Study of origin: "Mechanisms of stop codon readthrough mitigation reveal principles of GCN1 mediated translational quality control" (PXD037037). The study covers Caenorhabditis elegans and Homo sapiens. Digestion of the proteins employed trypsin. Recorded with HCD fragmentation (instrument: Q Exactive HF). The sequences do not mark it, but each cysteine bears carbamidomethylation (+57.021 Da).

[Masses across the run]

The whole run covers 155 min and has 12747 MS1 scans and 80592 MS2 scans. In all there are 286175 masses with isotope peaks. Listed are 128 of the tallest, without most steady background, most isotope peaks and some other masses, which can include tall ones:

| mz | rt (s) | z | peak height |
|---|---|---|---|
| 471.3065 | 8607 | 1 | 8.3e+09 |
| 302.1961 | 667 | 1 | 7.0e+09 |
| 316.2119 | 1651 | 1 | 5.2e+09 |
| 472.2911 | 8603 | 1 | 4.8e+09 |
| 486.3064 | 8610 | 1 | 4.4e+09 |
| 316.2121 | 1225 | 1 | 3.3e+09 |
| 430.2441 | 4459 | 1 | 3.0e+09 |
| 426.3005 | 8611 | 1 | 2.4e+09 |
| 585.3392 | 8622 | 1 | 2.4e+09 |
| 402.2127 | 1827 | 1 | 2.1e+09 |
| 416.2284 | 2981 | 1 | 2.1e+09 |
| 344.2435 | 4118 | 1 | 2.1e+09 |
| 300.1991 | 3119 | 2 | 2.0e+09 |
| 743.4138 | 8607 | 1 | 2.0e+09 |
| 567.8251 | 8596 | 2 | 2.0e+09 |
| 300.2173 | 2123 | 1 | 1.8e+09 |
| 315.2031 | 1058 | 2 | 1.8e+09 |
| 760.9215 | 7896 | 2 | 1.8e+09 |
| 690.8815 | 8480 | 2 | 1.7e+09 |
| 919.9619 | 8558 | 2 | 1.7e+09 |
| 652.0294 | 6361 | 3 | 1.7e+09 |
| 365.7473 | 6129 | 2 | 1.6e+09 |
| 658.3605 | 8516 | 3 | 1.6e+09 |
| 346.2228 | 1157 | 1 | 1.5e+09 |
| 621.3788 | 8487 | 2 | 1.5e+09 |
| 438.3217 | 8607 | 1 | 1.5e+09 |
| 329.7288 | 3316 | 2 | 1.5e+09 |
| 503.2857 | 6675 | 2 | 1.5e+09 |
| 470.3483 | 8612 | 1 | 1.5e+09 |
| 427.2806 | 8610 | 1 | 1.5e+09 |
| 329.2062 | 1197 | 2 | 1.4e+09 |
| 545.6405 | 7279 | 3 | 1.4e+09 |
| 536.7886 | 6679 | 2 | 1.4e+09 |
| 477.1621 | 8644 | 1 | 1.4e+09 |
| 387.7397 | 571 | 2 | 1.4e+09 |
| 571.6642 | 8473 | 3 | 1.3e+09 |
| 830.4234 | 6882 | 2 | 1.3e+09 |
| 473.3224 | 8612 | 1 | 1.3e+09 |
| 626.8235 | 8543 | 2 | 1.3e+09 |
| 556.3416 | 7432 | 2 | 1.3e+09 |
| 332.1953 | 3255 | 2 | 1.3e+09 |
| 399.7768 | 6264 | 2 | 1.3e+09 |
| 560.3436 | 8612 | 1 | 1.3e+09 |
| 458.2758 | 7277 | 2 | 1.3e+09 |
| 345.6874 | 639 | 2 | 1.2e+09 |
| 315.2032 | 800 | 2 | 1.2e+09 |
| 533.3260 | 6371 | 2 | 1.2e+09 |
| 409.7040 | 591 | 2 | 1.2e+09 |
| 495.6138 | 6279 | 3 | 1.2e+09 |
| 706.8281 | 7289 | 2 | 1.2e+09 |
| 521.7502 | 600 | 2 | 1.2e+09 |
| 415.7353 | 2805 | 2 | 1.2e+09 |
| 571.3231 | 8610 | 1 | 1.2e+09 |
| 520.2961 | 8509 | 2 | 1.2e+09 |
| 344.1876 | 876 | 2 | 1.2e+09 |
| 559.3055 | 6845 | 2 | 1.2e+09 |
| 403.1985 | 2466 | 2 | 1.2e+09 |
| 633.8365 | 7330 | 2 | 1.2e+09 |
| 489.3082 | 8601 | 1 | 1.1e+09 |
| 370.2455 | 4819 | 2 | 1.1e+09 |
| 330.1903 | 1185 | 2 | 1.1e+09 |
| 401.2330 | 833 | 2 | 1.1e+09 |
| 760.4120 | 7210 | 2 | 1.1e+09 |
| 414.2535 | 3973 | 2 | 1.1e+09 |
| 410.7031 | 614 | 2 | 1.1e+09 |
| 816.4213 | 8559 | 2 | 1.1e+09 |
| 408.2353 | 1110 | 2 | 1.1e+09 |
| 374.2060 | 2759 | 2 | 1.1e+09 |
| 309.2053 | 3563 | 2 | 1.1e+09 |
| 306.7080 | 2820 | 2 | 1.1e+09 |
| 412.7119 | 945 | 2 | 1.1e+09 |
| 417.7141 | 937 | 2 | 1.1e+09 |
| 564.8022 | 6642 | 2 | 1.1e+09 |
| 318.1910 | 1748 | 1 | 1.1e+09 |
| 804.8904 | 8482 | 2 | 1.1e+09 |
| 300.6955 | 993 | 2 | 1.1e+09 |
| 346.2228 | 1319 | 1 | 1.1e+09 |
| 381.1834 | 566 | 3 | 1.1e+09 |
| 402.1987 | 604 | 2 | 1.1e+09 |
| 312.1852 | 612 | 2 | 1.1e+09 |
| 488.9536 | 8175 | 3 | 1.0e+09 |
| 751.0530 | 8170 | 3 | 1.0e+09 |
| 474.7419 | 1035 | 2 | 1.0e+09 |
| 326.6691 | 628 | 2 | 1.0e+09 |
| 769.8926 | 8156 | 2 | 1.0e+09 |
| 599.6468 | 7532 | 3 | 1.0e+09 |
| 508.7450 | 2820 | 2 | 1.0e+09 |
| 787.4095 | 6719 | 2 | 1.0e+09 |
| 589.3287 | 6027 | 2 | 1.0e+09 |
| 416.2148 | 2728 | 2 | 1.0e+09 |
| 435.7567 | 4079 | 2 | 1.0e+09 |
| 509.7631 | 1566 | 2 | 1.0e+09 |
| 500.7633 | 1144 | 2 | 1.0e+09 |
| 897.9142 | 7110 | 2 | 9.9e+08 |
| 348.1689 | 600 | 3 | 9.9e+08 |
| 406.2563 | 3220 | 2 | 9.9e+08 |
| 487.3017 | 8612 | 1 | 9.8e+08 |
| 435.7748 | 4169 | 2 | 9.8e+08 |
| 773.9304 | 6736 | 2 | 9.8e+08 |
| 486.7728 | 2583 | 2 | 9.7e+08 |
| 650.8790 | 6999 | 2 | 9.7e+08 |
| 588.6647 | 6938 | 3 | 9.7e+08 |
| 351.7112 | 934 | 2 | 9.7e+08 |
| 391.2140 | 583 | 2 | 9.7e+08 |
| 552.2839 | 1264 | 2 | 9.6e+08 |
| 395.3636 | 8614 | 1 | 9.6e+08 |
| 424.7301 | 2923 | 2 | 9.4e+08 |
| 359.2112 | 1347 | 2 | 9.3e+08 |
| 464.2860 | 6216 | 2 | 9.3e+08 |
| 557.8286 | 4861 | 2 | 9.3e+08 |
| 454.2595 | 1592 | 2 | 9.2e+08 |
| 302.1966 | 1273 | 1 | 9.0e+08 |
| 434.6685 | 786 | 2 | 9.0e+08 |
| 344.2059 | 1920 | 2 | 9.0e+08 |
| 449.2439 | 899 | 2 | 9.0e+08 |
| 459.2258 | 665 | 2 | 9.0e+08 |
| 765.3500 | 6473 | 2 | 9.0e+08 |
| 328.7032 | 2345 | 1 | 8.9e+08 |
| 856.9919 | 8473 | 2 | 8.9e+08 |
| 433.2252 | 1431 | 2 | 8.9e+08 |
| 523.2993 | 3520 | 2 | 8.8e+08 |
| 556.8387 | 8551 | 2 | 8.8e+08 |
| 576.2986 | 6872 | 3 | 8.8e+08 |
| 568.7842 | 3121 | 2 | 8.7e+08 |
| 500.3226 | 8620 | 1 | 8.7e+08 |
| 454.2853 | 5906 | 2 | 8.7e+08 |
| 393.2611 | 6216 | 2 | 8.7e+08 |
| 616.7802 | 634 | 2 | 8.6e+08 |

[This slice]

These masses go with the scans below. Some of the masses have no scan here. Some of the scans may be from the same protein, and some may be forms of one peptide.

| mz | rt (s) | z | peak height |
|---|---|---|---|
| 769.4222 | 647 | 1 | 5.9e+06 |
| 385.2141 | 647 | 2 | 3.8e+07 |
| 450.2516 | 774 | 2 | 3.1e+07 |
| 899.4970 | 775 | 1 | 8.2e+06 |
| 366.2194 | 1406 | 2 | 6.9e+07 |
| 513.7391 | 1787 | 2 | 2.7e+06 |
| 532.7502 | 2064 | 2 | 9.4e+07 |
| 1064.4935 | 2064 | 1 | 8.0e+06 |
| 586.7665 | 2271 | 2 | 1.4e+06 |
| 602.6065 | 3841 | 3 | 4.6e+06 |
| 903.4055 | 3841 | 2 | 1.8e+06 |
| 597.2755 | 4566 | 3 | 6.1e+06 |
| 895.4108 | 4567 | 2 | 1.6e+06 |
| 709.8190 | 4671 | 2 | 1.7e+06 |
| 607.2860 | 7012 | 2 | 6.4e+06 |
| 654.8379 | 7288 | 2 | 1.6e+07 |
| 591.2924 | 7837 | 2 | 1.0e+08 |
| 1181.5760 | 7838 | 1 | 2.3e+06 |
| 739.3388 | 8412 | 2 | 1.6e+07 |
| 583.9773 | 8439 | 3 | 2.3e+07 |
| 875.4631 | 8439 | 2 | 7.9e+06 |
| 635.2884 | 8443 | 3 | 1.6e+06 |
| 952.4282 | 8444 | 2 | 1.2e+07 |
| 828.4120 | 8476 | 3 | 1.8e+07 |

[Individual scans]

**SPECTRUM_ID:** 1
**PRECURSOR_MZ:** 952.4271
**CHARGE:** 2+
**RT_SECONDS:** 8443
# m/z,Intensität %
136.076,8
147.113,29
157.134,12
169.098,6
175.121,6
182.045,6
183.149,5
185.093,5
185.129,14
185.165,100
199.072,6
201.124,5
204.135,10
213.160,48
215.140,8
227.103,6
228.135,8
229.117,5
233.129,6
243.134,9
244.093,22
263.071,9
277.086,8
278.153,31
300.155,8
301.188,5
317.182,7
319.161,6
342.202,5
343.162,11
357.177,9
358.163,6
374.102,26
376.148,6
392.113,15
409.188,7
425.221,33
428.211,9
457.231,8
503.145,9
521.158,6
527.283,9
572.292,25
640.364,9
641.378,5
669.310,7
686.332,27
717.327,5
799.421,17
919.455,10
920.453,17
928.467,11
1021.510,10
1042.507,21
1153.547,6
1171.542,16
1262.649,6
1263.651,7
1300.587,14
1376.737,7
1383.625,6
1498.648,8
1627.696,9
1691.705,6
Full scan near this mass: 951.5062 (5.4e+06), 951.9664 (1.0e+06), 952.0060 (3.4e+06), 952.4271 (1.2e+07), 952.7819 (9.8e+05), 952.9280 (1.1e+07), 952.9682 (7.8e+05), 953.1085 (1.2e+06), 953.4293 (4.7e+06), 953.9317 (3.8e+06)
Peptide matches:
  VIEDM(ox)EENELNFFMK (confident, 99%)
Labelled peaks: y1 at 147.113, y2 at 278.153, y3 at 425.221, y4 at 572.292, y5 at 686.332, y6 at 799.421, y7 at 928.467, y8 at 1042.507, y9 at 1171.542, y10 at 1300.587, y13 at 1691.705, b2 at 213.160, b3 at 342.202, b4 at 457.231, y5-NH3 at 669.310, y9-H2O at 1153.547, y11-CH4SO at 1383.625, y12-CH4SO at 1498.648, y13-CH4SO at 1627.696, a2 at 185.165, int. IE-CO at 215.140, int. LN at 228.135, int. IE at 243.134, int. EN at 244.093, int. DM(ox) at 263.071, int. M(ox)E at 277.086, int. NEL at 357.177, int. IED at 358.163, int. EDM(ox)-H2O at 374.102, int. EDM(ox) at 392.113, int. NFF at 409.188, int. EDM(ox)E at 521.158

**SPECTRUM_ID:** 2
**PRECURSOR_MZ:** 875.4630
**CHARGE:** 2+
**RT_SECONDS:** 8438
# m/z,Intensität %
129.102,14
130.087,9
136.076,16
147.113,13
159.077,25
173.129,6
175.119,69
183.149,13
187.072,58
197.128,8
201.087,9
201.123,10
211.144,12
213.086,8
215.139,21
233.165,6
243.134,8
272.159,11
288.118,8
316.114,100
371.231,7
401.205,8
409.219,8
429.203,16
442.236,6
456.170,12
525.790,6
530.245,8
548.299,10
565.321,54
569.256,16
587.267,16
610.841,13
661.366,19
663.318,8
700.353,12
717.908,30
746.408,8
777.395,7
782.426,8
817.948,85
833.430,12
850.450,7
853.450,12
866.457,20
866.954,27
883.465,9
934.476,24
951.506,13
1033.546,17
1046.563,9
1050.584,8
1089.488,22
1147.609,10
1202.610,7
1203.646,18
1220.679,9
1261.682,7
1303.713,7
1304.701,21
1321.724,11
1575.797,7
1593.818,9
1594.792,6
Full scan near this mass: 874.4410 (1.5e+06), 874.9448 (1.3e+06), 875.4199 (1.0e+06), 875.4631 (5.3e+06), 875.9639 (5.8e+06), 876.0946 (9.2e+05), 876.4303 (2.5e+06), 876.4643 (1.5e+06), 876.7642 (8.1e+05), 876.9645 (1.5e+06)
Peptide matches:
  DAEITGLVTGLDSFRR (confident, 99%)
Labelled peaks: y1 at 175.119, y4 at 565.321, y7 at 850.450, y8 at 951.506, y9++ at 525.790, y11 at 1220.679, y11++ at 610.841, y12 at 1321.724, y12++ at 661.366, y13++ at 717.908, y14++ at 782.426, y15++ at 817.948, b2 at 187.072, b3 at 316.114, b4 at 429.203, b5 at 530.245, b6 at 587.267, b7 at 700.353, b15 at 1575.797, y4-NH3 at 548.299, y5-NH3 at 663.318, y7-NH3 at 833.430, y8-NH3 at 934.476, y9-NH3 at 1033.546, y11-NH3 at 1203.646, y12-H2O at 1303.713, y12-NH3 at 1304.701, b6-H2O at 569.256, a2 at 159.077, a3 at 288.118, a4 at 401.205, prec-H2O++ at 866.457, prec-NH3++ at 866.954, int. VT-CO at 173.129, int. IT-H2O at 197.128, int. AE at 201.087, int. VT at 201.123, int. IT at 215.139, int. EI at 243.134, int. ITG at 272.159, int. TGLV at 371.231

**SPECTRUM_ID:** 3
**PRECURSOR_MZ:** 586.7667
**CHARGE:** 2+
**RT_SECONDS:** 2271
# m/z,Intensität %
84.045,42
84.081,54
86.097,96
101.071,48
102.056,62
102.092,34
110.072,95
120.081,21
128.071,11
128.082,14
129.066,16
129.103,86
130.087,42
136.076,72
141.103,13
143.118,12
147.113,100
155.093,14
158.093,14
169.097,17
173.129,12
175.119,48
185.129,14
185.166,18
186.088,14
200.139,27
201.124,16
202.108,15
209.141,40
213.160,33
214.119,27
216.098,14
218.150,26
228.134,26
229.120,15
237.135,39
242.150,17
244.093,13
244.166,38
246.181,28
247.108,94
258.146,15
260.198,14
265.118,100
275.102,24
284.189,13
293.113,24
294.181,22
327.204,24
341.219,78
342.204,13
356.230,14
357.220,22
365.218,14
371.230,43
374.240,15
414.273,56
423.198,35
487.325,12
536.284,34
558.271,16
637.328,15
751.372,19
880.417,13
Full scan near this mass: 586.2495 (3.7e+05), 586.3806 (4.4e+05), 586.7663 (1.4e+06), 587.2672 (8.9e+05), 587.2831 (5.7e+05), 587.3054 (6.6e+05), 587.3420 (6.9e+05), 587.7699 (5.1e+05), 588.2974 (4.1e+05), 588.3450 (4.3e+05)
Peptide matches:
  EYENTGNFAK (confident, 99%)
Labelled peaks: y1 at 147.113, y2 at 218.150, y3 at 365.218, y5 at 536.284, y6 at 637.328, y7 at 751.372, y8 at 880.417, b2 at 293.113, y1-H2O at 129.103, y1-NH3 at 130.087, y2-H2O at 200.139, y2-NH3 at 201.124, b2-H2O at 275.102, a1 at 102.056, a2 at 265.118, imm. E-H2O at 84.045, imm. K-NH3 at 84.081, imm. F at 120.081, imm. Y at 136.076

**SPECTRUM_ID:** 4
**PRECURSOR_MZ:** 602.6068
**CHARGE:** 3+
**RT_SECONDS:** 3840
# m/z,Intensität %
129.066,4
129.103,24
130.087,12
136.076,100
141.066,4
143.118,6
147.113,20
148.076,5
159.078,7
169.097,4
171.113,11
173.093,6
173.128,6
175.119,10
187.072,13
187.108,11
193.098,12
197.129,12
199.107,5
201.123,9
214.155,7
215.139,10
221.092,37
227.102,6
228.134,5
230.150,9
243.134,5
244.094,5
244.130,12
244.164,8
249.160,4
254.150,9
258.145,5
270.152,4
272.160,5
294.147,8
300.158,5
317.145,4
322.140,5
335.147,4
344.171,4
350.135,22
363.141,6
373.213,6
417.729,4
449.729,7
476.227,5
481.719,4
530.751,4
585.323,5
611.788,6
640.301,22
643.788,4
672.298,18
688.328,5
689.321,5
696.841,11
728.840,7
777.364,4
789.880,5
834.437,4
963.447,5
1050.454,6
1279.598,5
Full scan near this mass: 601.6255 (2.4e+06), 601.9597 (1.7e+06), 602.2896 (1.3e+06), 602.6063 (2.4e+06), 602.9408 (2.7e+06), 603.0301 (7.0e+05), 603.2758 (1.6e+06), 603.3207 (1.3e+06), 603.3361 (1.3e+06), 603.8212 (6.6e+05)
Peptide matches:
  YGELGGESDVRDAYM(ox)K (confident, 99%)
Labelled peaks: y1 at 147.113, y2 at 294.147, y5++ at 322.140, y7++ at 449.729, y11++ at 643.788, y12++ at 672.298, y13++ at 728.840, b2 at 221.092, b3 at 350.135, y1-H2O at 129.103, y1-NH3 at 130.087, y2-CH4SO at 230.150, y7-CH4SO++ at 417.729, y11-CH4SO++ at 611.788, y12-CH4SO at 1279.598, y12-CH4SO++ at 640.301, y13-CH4SO++ at 696.841, a2 at 193.098, int. LG-CO at 143.118, int. GE-CO at 159.078, int. LG at 171.113, int. GE at 187.072, int. EL-CO at 215.139, int. LGG at 228.134, int. EL at 243.134, int. GGE at 244.094, int. GEL at 300.158, imm. Y at 136.076

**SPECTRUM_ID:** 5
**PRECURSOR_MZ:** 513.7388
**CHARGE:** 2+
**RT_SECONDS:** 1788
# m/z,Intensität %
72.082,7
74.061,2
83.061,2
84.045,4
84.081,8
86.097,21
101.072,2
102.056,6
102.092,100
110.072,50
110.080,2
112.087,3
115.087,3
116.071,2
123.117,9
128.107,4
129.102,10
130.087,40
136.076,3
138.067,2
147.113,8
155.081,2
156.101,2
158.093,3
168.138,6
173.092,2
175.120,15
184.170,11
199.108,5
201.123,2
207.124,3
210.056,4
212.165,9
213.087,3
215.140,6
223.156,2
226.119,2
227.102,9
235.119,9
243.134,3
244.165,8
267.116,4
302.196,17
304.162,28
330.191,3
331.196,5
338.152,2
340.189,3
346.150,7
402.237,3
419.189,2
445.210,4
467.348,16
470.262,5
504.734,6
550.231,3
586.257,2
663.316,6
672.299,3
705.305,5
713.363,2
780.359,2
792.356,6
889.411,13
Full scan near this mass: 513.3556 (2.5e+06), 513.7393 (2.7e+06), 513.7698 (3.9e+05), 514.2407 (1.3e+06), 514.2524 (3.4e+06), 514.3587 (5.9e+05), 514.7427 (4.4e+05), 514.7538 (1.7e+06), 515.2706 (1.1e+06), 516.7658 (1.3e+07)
Peptide matches:
  HPEIMDER (confident, 99%)
Labelled peaks: y1 at 175.120, y2 at 304.162, y3 at 419.189, y4 at 550.231, y5 at 663.316, y6 at 792.356, y7 at 889.411, y7++ at 445.210, b2 at 235.119, y1-NH3 at 158.093, b3-H2O at 346.150, b6-H2O at 705.305, a2 at 207.124, prec-H2O++ at 504.734, int. PEI at 340.189, int. PEIMD at 586.257, imm. E-H2O at 84.045, imm. L/I at 86.097, imm. E at 102.056, imm. H at 110.072, imm. R-NH3 at 112.087

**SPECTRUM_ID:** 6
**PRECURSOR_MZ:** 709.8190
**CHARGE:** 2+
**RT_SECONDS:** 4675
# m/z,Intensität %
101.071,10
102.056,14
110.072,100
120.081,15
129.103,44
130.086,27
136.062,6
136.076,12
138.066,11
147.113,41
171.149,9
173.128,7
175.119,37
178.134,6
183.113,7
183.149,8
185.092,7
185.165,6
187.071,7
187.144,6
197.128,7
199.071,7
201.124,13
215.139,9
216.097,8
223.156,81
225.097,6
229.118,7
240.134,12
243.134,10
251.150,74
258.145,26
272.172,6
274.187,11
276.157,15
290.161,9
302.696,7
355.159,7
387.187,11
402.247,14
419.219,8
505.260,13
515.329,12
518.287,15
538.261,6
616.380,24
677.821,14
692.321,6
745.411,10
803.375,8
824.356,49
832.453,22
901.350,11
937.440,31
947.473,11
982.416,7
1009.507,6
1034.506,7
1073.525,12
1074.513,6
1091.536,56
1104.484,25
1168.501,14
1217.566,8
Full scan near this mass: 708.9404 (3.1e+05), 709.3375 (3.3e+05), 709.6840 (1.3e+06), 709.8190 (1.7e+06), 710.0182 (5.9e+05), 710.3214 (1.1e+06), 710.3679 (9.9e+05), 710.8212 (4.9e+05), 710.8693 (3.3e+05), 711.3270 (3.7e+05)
Peptide matches:
  HLWDM(ox)SDLEEK (confident, 99%)
Labelled peaks: y1 at 147.113, y2 at 276.157, y4 at 518.287, y8 at 982.416, y9 at 1168.501, b2 at 251.150, b7 at 901.350, y1-H2O at 129.103, y1-NH3 at 130.086, y2-H2O at 258.145, y3-H2O at 387.187, b3-H2O at 419.219, a2 at 223.156, prec-CH4SO++ at 677.821, imm. E at 102.056, imm. H at 110.072

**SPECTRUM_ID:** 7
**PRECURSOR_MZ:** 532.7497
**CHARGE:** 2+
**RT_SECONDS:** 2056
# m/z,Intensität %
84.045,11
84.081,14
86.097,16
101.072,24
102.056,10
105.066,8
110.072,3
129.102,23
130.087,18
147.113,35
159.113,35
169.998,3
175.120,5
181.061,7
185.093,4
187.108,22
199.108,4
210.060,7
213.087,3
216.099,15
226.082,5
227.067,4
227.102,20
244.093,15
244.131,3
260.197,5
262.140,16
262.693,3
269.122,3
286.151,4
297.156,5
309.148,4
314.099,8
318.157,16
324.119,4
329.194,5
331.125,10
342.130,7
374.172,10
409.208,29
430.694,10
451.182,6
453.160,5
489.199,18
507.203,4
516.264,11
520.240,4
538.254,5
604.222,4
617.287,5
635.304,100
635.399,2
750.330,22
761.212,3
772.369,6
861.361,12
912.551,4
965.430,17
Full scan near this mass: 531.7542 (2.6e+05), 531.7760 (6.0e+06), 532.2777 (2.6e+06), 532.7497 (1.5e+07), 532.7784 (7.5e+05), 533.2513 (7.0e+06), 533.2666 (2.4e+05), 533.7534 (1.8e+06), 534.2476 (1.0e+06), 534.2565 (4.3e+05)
Peptide matches:
  VSQDPEFDK (confident, 99%)
Labelled peaks: y1 at 147.113, y2 at 262.140, y3 at 409.208, y4 at 538.254, y5 at 635.304, y5++ at 318.157, y6 at 750.330, y8 at 965.430, b2 at 187.108, y1-H2O at 129.102, y1-NH3 at 130.087, y2-H2O at 244.131, y4-H2O at 520.240, y5-H2O at 617.287, y5-H2O++ at 309.148, y7-NH3 at 861.361, y7-H2O++ at 430.694, b3-H2O at 297.156, a2 at 159.113, int. DP-CO at 185.093, int. PE-CO at 199.108, int. DP at 213.087, int. SQ at 216.099, int. PE at 227.102, int. QD at 244.093, int. DPE-H2O at 324.119, int. SQD at 331.125, int. DPE at 342.130, int. PEF at 374.172, int. DPEF at 489.199, imm. E-H2O at 84.045, imm. K-NH3 at 84.081, imm. Q at 101.072, imm. E at 102.056

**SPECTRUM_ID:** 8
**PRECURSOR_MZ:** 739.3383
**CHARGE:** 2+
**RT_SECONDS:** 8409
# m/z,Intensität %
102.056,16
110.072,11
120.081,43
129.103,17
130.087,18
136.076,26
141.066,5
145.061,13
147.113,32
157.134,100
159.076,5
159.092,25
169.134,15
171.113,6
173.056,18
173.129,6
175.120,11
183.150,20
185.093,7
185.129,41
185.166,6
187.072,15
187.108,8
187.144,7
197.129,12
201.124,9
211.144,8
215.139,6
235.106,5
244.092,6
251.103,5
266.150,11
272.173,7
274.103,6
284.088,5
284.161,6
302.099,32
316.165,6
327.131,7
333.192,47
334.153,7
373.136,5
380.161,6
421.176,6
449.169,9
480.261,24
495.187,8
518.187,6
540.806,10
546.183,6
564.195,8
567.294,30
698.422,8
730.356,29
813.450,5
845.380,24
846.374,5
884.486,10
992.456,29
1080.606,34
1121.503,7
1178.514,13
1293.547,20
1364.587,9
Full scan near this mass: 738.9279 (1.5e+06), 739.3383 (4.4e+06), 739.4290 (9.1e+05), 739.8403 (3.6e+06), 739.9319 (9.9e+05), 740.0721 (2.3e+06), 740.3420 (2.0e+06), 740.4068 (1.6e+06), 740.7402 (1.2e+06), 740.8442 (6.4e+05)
Peptide matches:
  LAN(deam)GEFDYSFWK (confident, 99%)
Labelled peaks: y1 at 147.113, y2 at 333.192, y3 at 480.261, y4 at 567.294, y5 at 730.356, y6 at 845.380, y7 at 992.456, y8 at 1121.503, y9 at 1178.514, y10 at 1293.547, y11 at 1364.587, b2 at 185.129, y1-H2O at 129.103, y1-NH3 at 130.087, y2-NH3 at 316.165, a2 at 157.134, int. N(deam)G-CO at 145.061, int. AN(deam)-CO at 159.076, int. N(deam)G at 173.056, int. AN(deam) at 187.072, int. SF at 235.106, int. AN(deam)G at 244.092, int. YS at 251.103, int. N(deam)GE-H2O at 284.088, int. N(deam)GE at 302.099, int. FW at 334.153, int. AN(deam)GE at 373.136, int. N(deam)GEF at 449.169, imm. E at 102.056, imm. F at 120.081, imm. Y at 136.076, imm. W at 159.092

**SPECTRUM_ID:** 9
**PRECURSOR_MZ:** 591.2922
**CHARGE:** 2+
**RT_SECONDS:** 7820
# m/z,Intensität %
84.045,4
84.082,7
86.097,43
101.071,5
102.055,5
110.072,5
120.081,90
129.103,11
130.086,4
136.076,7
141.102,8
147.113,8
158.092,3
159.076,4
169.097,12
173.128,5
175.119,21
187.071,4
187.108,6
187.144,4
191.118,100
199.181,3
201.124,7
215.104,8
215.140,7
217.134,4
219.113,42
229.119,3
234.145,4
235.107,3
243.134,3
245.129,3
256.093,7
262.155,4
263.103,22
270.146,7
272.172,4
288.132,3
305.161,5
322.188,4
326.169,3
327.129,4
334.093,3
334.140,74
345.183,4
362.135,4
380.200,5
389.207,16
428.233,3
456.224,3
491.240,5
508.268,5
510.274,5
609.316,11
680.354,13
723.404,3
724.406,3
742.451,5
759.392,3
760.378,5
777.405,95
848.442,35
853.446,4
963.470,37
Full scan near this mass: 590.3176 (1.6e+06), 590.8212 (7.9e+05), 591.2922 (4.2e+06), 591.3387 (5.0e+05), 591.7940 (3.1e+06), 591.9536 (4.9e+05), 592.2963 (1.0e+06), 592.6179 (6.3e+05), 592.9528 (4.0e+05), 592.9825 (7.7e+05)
Peptide matches:
  AFDAPATWFR (confident, 99%)
Labelled peaks: y1 at 175.119, y2 at 322.188, y3 at 508.268, y4 at 609.316, y5 at 680.354, y6 at 777.405, y6++ at 389.207, y7 at 848.442, y8 at 963.470, b2 at 219.113, b3 at 334.140, y1-NH3 at 158.092, y2-NH3 at 305.161, y3-NH3 at 491.240, y6-H2O at 759.392, y6-NH3 at 760.378, y6-H2O++ at 380.200, a2 at 191.118, int. AP-CO at 141.102, int. DA-CO at 159.076, int. AP at 169.097, int. DA at 187.071, int. FD-CO at 235.107, int. FD at 263.103, int. PAT at 270.146, int. TW at 288.132, int. PATW at 456.224, imm. F at 120.081

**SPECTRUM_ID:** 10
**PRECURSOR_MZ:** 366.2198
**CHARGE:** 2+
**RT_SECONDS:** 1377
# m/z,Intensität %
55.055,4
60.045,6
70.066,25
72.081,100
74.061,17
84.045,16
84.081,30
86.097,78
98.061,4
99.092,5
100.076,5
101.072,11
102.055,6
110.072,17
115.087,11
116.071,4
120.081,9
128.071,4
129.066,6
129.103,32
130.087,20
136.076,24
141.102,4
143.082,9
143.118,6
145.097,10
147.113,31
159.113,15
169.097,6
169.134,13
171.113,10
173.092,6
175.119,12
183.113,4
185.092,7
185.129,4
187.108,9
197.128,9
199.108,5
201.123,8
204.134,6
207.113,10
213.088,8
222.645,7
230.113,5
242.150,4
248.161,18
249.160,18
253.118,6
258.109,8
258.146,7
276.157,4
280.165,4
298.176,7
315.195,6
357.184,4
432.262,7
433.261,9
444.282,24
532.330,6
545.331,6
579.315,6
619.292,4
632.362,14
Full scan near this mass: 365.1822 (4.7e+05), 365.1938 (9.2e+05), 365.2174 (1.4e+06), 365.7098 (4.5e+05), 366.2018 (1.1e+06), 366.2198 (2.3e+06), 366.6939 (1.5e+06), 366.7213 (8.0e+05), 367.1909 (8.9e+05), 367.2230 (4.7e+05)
Peptide matches:
  VSTPVTK (probable, 95%)
Labelled peaks: y1 at 147.113, y2 at 248.161, y4 at 444.282, y4++ at 222.645, y5 at 545.331, y6 at 632.362, b2 at 187.108, y1-H2O at 129.103, y1-NH3 at 130.087, b2-H2O at 169.097, a2 at 159.113, int. TPV-H2O at 280.165, int. TPV at 298.176, imm. S at 60.045, imm. P at 70.066, imm. V at 72.081, imm. T at 74.061, imm. K-NH3 at 84.081

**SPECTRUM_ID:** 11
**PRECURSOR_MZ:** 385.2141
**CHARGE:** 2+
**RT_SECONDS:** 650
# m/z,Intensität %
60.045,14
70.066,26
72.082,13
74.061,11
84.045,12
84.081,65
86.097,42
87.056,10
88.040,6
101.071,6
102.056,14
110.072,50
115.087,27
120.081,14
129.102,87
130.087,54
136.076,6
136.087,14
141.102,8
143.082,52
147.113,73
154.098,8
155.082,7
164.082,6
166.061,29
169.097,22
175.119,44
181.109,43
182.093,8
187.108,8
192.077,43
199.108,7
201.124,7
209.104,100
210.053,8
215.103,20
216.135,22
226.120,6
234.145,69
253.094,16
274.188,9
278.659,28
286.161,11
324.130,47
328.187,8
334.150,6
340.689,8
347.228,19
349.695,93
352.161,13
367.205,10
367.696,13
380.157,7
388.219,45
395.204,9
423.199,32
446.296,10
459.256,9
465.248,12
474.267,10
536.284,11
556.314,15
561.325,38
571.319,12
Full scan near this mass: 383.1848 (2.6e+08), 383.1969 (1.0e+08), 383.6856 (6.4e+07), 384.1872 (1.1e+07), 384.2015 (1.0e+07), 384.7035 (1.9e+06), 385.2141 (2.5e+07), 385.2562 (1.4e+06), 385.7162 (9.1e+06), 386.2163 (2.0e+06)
Peptide matches:
  AHDVLSK (confident, 99%)
Labelled peaks: y1 at 147.113, y2 at 234.145, y3 at 347.228, y4 at 446.296, y5 at 561.325, y6++ at 349.695, b2 at 209.104, b3 at 324.130, b4 at 423.199, b5 at 536.284, y1-H2O at 129.102, y1-NH3 at 130.087, y2-H2O at 216.135, y6-H2O++ at 340.689, a2 at 181.109, a4 at 395.204, int. DV-CO at 187.108, int. LS at 201.124, int. DV at 215.103, int. HD at 253.094, int. DVL at 328.187, int. HDV at 352.161, int. HDVL at 465.248, imm. S at 60.045, imm. V at 72.082, imm. K-NH3 at 84.081, imm. L/I at 86.097, imm. D at 88.040, imm. H at 110.072

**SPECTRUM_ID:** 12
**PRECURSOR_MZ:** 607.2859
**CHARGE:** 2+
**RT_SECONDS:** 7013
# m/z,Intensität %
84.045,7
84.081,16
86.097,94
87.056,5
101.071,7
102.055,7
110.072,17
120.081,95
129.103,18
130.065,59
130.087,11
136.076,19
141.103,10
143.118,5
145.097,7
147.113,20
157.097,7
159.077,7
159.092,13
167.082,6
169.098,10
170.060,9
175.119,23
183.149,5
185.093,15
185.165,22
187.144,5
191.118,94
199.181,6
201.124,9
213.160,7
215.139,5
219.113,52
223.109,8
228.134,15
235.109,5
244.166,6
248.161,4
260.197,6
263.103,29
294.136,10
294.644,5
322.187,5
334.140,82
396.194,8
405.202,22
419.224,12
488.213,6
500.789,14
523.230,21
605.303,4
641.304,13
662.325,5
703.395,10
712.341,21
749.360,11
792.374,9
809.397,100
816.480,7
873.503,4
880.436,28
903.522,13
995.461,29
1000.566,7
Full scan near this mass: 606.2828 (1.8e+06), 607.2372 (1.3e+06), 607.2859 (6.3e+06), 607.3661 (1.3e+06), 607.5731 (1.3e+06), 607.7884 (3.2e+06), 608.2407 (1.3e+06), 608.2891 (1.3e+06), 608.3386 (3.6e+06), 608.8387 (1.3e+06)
Relative to scan 9, this peptide measures about 31.99 Da heavier. Recurring here: that scan's b2, b3, y1 and y2. Shifted by that mass, divided by the ion's charge: scan 9's y4 to 641.304, y5 to 712.341, y6 to 809.397, y6++ to 405.202, y7 to 880.436.
Peptide matches:
  AFDAPATW(diox)FR (probable, 90%)
Labelled peaks: y1 at 175.119, y2 at 322.187, y4 at 641.304, y5 at 712.341, y6 at 809.397, y6++ at 405.202, y7 at 880.436, y8 at 995.461, b2 at 219.113, b3 at 334.140, y3-NH3 at 523.230, y6-NH3 at 792.374, y6-H2O++ at 396.194, a2 at 191.118, int. AP-CO at 141.103, int. AP at 169.098, int. FD-CO at 235.109, int. FD at 263.103, int. PATW(diox) at 488.213, imm. F at 120.081, imm. W at 159.092

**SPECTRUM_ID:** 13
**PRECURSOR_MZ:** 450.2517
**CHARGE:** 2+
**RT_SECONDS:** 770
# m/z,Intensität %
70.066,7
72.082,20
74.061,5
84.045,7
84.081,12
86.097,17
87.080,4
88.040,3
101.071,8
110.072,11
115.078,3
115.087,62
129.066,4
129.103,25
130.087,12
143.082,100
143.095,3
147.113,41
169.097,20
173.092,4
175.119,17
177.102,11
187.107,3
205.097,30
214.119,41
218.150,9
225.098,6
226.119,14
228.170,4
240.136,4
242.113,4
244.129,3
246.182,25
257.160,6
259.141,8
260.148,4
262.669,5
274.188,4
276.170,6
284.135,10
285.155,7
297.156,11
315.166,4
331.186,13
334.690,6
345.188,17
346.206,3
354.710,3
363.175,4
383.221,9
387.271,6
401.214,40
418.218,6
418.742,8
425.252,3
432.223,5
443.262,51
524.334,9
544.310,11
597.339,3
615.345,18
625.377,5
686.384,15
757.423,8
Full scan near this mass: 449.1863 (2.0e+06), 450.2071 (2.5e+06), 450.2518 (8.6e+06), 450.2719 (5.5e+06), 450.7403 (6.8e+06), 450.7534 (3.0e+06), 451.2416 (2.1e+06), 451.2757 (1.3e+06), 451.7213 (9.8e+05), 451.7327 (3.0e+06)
Peptide matches:
  AAAAATPQAK (confident, 99%)
Labelled peaks: y1 at 147.113, y2 at 218.150, y3 at 346.206, y4 at 443.262, y5 at 544.310, y6 at 615.345, y7 at 686.384, y8 at 757.423, b2 at 143.082, b3 at 214.119, b4 at 285.155, y1-H2O at 129.103, y1-NH3 at 130.087, y4-H2O at 425.252, y6-H2O at 597.339, y7-H2O++ at 334.690, a2 at 115.087, a4 at 257.160, int. AT at 173.092, int. PQ at 226.119, int. AAT at 244.129, int. PQA at 297.156, int. AAAT at 315.166, imm. P at 70.066, imm. T at 74.061, imm. Q-NH3 at 84.045, imm. K-NH3 at 84.081, imm. Q at 101.071

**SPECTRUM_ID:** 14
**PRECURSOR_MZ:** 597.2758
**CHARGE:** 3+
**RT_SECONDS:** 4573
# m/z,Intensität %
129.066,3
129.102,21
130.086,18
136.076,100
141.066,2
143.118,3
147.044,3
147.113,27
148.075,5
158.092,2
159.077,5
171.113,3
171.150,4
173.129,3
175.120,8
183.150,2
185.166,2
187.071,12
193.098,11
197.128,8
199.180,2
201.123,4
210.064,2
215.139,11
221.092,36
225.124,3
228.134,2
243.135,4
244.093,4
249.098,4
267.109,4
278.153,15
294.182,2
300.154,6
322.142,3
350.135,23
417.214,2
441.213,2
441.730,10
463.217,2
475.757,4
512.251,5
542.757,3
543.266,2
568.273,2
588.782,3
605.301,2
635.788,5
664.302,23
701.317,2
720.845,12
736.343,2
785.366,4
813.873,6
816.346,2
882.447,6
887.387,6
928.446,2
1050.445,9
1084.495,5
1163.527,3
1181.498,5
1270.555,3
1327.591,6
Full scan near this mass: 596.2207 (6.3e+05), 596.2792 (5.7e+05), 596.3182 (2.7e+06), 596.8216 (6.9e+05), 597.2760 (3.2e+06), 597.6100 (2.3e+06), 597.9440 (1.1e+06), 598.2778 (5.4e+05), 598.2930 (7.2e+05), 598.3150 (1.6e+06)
Relative to scan 4, the neutral mass is about 15.99 Da lighter. Recurring here: scan 4's b2, b3 and y1. Moved by the same mass, divided by the ion's charge: scan 4's y2 to 278.153, y7++ to 441.730, y11++ to 635.788, y12++ to 664.302, y13++ to 720.845.
Peptide matches:
  YGELGGESDVRDAYMK (confident, 99%)
Labelled peaks: y1 at 147.113, y2 at 278.153, y3 at 441.213, y4 at 512.251, y7 at 882.447, y7++ at 441.730, y9 at 1084.495, y9++ at 542.757, y11 at 1270.555, y11++ at 635.788, y12 at 1327.591, y12++ at 664.302, y13++ at 720.845, y14++ at 785.366, y15++ at 813.873, b2 at 221.092, b3 at 350.135, b4 at 463.217, b11 at 1163.527, y1-H2O at 129.102, y1-NH3 at 130.086, a2 at 193.098, a3 at 322.142, int. LG-CO at 143.118, int. GE-CO at 159.077, int. LG at 171.113, int. GE at 187.071, int. EL-CO at 215.139, int. EL-H2O at 225.124, int. LGG at 228.134, int. EL at 243.135, int. GGE at 244.093, int. GEL at 300.154, imm. Y at 136.076

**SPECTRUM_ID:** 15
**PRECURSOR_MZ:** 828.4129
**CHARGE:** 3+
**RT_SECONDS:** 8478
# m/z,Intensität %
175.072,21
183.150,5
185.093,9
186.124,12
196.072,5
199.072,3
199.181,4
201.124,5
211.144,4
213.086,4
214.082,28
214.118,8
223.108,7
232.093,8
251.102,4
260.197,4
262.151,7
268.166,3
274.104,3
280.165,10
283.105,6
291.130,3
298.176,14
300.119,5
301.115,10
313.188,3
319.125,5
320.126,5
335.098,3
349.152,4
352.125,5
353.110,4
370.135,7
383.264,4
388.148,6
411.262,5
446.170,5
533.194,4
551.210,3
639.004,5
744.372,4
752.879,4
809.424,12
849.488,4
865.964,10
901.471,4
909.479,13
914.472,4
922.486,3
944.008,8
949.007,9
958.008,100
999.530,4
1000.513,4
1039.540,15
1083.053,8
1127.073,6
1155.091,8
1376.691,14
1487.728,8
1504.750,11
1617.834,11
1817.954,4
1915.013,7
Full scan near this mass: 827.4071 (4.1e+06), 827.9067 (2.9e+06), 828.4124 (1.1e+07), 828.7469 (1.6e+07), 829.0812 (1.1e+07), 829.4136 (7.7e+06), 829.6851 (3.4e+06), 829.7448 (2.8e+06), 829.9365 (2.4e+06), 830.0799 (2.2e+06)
Peptide matches:
  NVVDYATDEQQADLATLNFNLK as its M+1 isotope (unlikely, 30%)
  none of these (likely, 70%)
Labelled peaks: y2 at 260.197, y7 at 849.488, b2 at 214.118, b3 at 313.188, a2 at 186.124

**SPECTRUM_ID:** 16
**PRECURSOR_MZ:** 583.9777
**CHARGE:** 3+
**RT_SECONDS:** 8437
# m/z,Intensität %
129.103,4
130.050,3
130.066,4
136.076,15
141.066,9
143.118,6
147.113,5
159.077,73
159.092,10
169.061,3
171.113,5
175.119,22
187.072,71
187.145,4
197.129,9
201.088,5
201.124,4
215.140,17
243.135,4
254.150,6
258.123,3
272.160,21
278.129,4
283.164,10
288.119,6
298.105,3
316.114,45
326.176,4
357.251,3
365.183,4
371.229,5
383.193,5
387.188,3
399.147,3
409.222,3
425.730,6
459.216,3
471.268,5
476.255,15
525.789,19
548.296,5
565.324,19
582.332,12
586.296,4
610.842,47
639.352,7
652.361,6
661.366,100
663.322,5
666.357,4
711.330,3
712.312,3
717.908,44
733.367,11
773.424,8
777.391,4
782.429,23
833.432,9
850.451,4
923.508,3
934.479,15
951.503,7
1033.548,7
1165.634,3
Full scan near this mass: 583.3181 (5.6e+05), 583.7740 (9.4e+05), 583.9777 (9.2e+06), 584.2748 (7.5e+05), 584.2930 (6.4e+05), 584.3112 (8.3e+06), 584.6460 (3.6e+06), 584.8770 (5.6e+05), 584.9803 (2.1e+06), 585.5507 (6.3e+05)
Same neutral mass as scan 2, in a different charge state and at about the same time. Shared peaks include that scan's y4, y7, y8, y9++, y11++, y12++, y13++ and y14++.
Peptide matches:
  DAEITGLVTGLDSFRR (confident, 99%)
Labelled peaks: y1 at 175.119, y4 at 565.324, y4++ at 283.164, y7 at 850.451, y7++ at 425.730, y8 at 951.503, y8++ at 476.255, y9++ at 525.789, y10++ at 582.332, y11++ at 610.842, y12++ at 661.366, y13++ at 717.908, y14++ at 782.429, b2 at 187.072, b3 at 316.114, y4-NH3 at 548.296, y5-NH3 at 663.322, y7-NH3 at 833.432, y8-NH3 at 934.479, y9-NH3 at 1033.548, y12-H2O++ at 652.361, y14-H2O++ at 773.424, b2-H2O at 169.061, b3-H2O at 298.105, a2 at 159.077, a3 at 288.119, int. GL-CO at 143.118, int. GL at 171.113, int. IT-CO at 187.145, int. IT-H2O at 197.129, int. AE at 201.088, int. VT at 201.124, int. IT at 215.140, int. EI at 243.135, int. ITG-H2O at 254.150, int. ITG at 272.160, int. TGLV at 371.229, int. TGLD at 387.188

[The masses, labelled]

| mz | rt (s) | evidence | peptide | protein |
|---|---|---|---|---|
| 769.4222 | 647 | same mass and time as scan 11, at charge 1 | AHDVLSK | nucl-1 |
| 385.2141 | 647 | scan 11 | AHDVLSK | nucl-1 |
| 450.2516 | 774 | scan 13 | AAAAATPQAK | nifk-1 |
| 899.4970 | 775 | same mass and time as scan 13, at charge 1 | AAAAATPQAK | nifk-1 |
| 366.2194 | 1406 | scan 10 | VSTPVTK | nifk-1 |
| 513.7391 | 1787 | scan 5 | HPEIMDER | ndub-10 |
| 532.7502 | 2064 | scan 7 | VSQDPEFDK | ndub-10 |
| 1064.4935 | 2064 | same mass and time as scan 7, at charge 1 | VSQDPEFDK | ndub-10 |
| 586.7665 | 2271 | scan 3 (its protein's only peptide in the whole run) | EYENTGNFAK | NAM-associated domain-containing protein (B3WFW4) (rests on one peptide) |
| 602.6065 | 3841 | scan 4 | YGELGGESDVRDAYM(ox)K | ndub-10 |
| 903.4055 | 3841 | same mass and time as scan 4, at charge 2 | YGELGGESDVRDAYM(ox)K | ndub-10 |
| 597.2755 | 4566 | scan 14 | YGELGGESDVRDAYMK | ndub-10 |
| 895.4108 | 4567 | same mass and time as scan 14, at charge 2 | YGELGGESDVRDAYMK | ndub-10 |
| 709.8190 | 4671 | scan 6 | HLWDM(ox)SDLEEK | mrpl-2 |
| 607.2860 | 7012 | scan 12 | AFDAPATW(diox)FR | ndub-10 |
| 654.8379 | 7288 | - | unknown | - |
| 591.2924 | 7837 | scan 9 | AFDAPATWFR | ndub-10 |
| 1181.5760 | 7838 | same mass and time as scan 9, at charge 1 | AFDAPATWFR | ndub-10 |
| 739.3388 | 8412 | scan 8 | LAN(deam)GEFDYSFWK | ndub-10 |
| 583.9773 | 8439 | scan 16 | DAEITGLVTGLDSFRR | nucl-1 |
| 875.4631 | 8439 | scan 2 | DAEITGLVTGLDSFRR | nucl-1 |
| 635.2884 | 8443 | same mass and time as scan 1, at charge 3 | VIEDM(ox)EENELNFFMK | ndub-10 |
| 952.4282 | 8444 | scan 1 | VIEDM(ox)EENELNFFMK | ndub-10 |
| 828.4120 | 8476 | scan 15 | NVVDYATDEQQADLATLNFNLK as its M+1 isotope (only a guess) | spcs-3, if the peptide is right |

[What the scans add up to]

- Scans 1, 4, 5, 7, 8, 9, 12 and 14: 6 peptides of NADH dehydrogenase [ubiquinone] 1 beta subcomplex subunit 10 (ndub-10, Q93831). These scans cover residues 43-52, 131-161, 172-179, 190-201 and 241-249 of its 260 residues.
- Scans 2, 11 and 16: 2 peptides of Nucleolin homolog 1 (nucl-1, O45181). These scans cover residues 566-581 and 601-607 of its 798 residues.
- Scans 10 and 13: 2 peptides of RRM domain-containing protein (nifk-1, Q22135). These scans cover residues 231-237 and 264-273 of its 307 residues.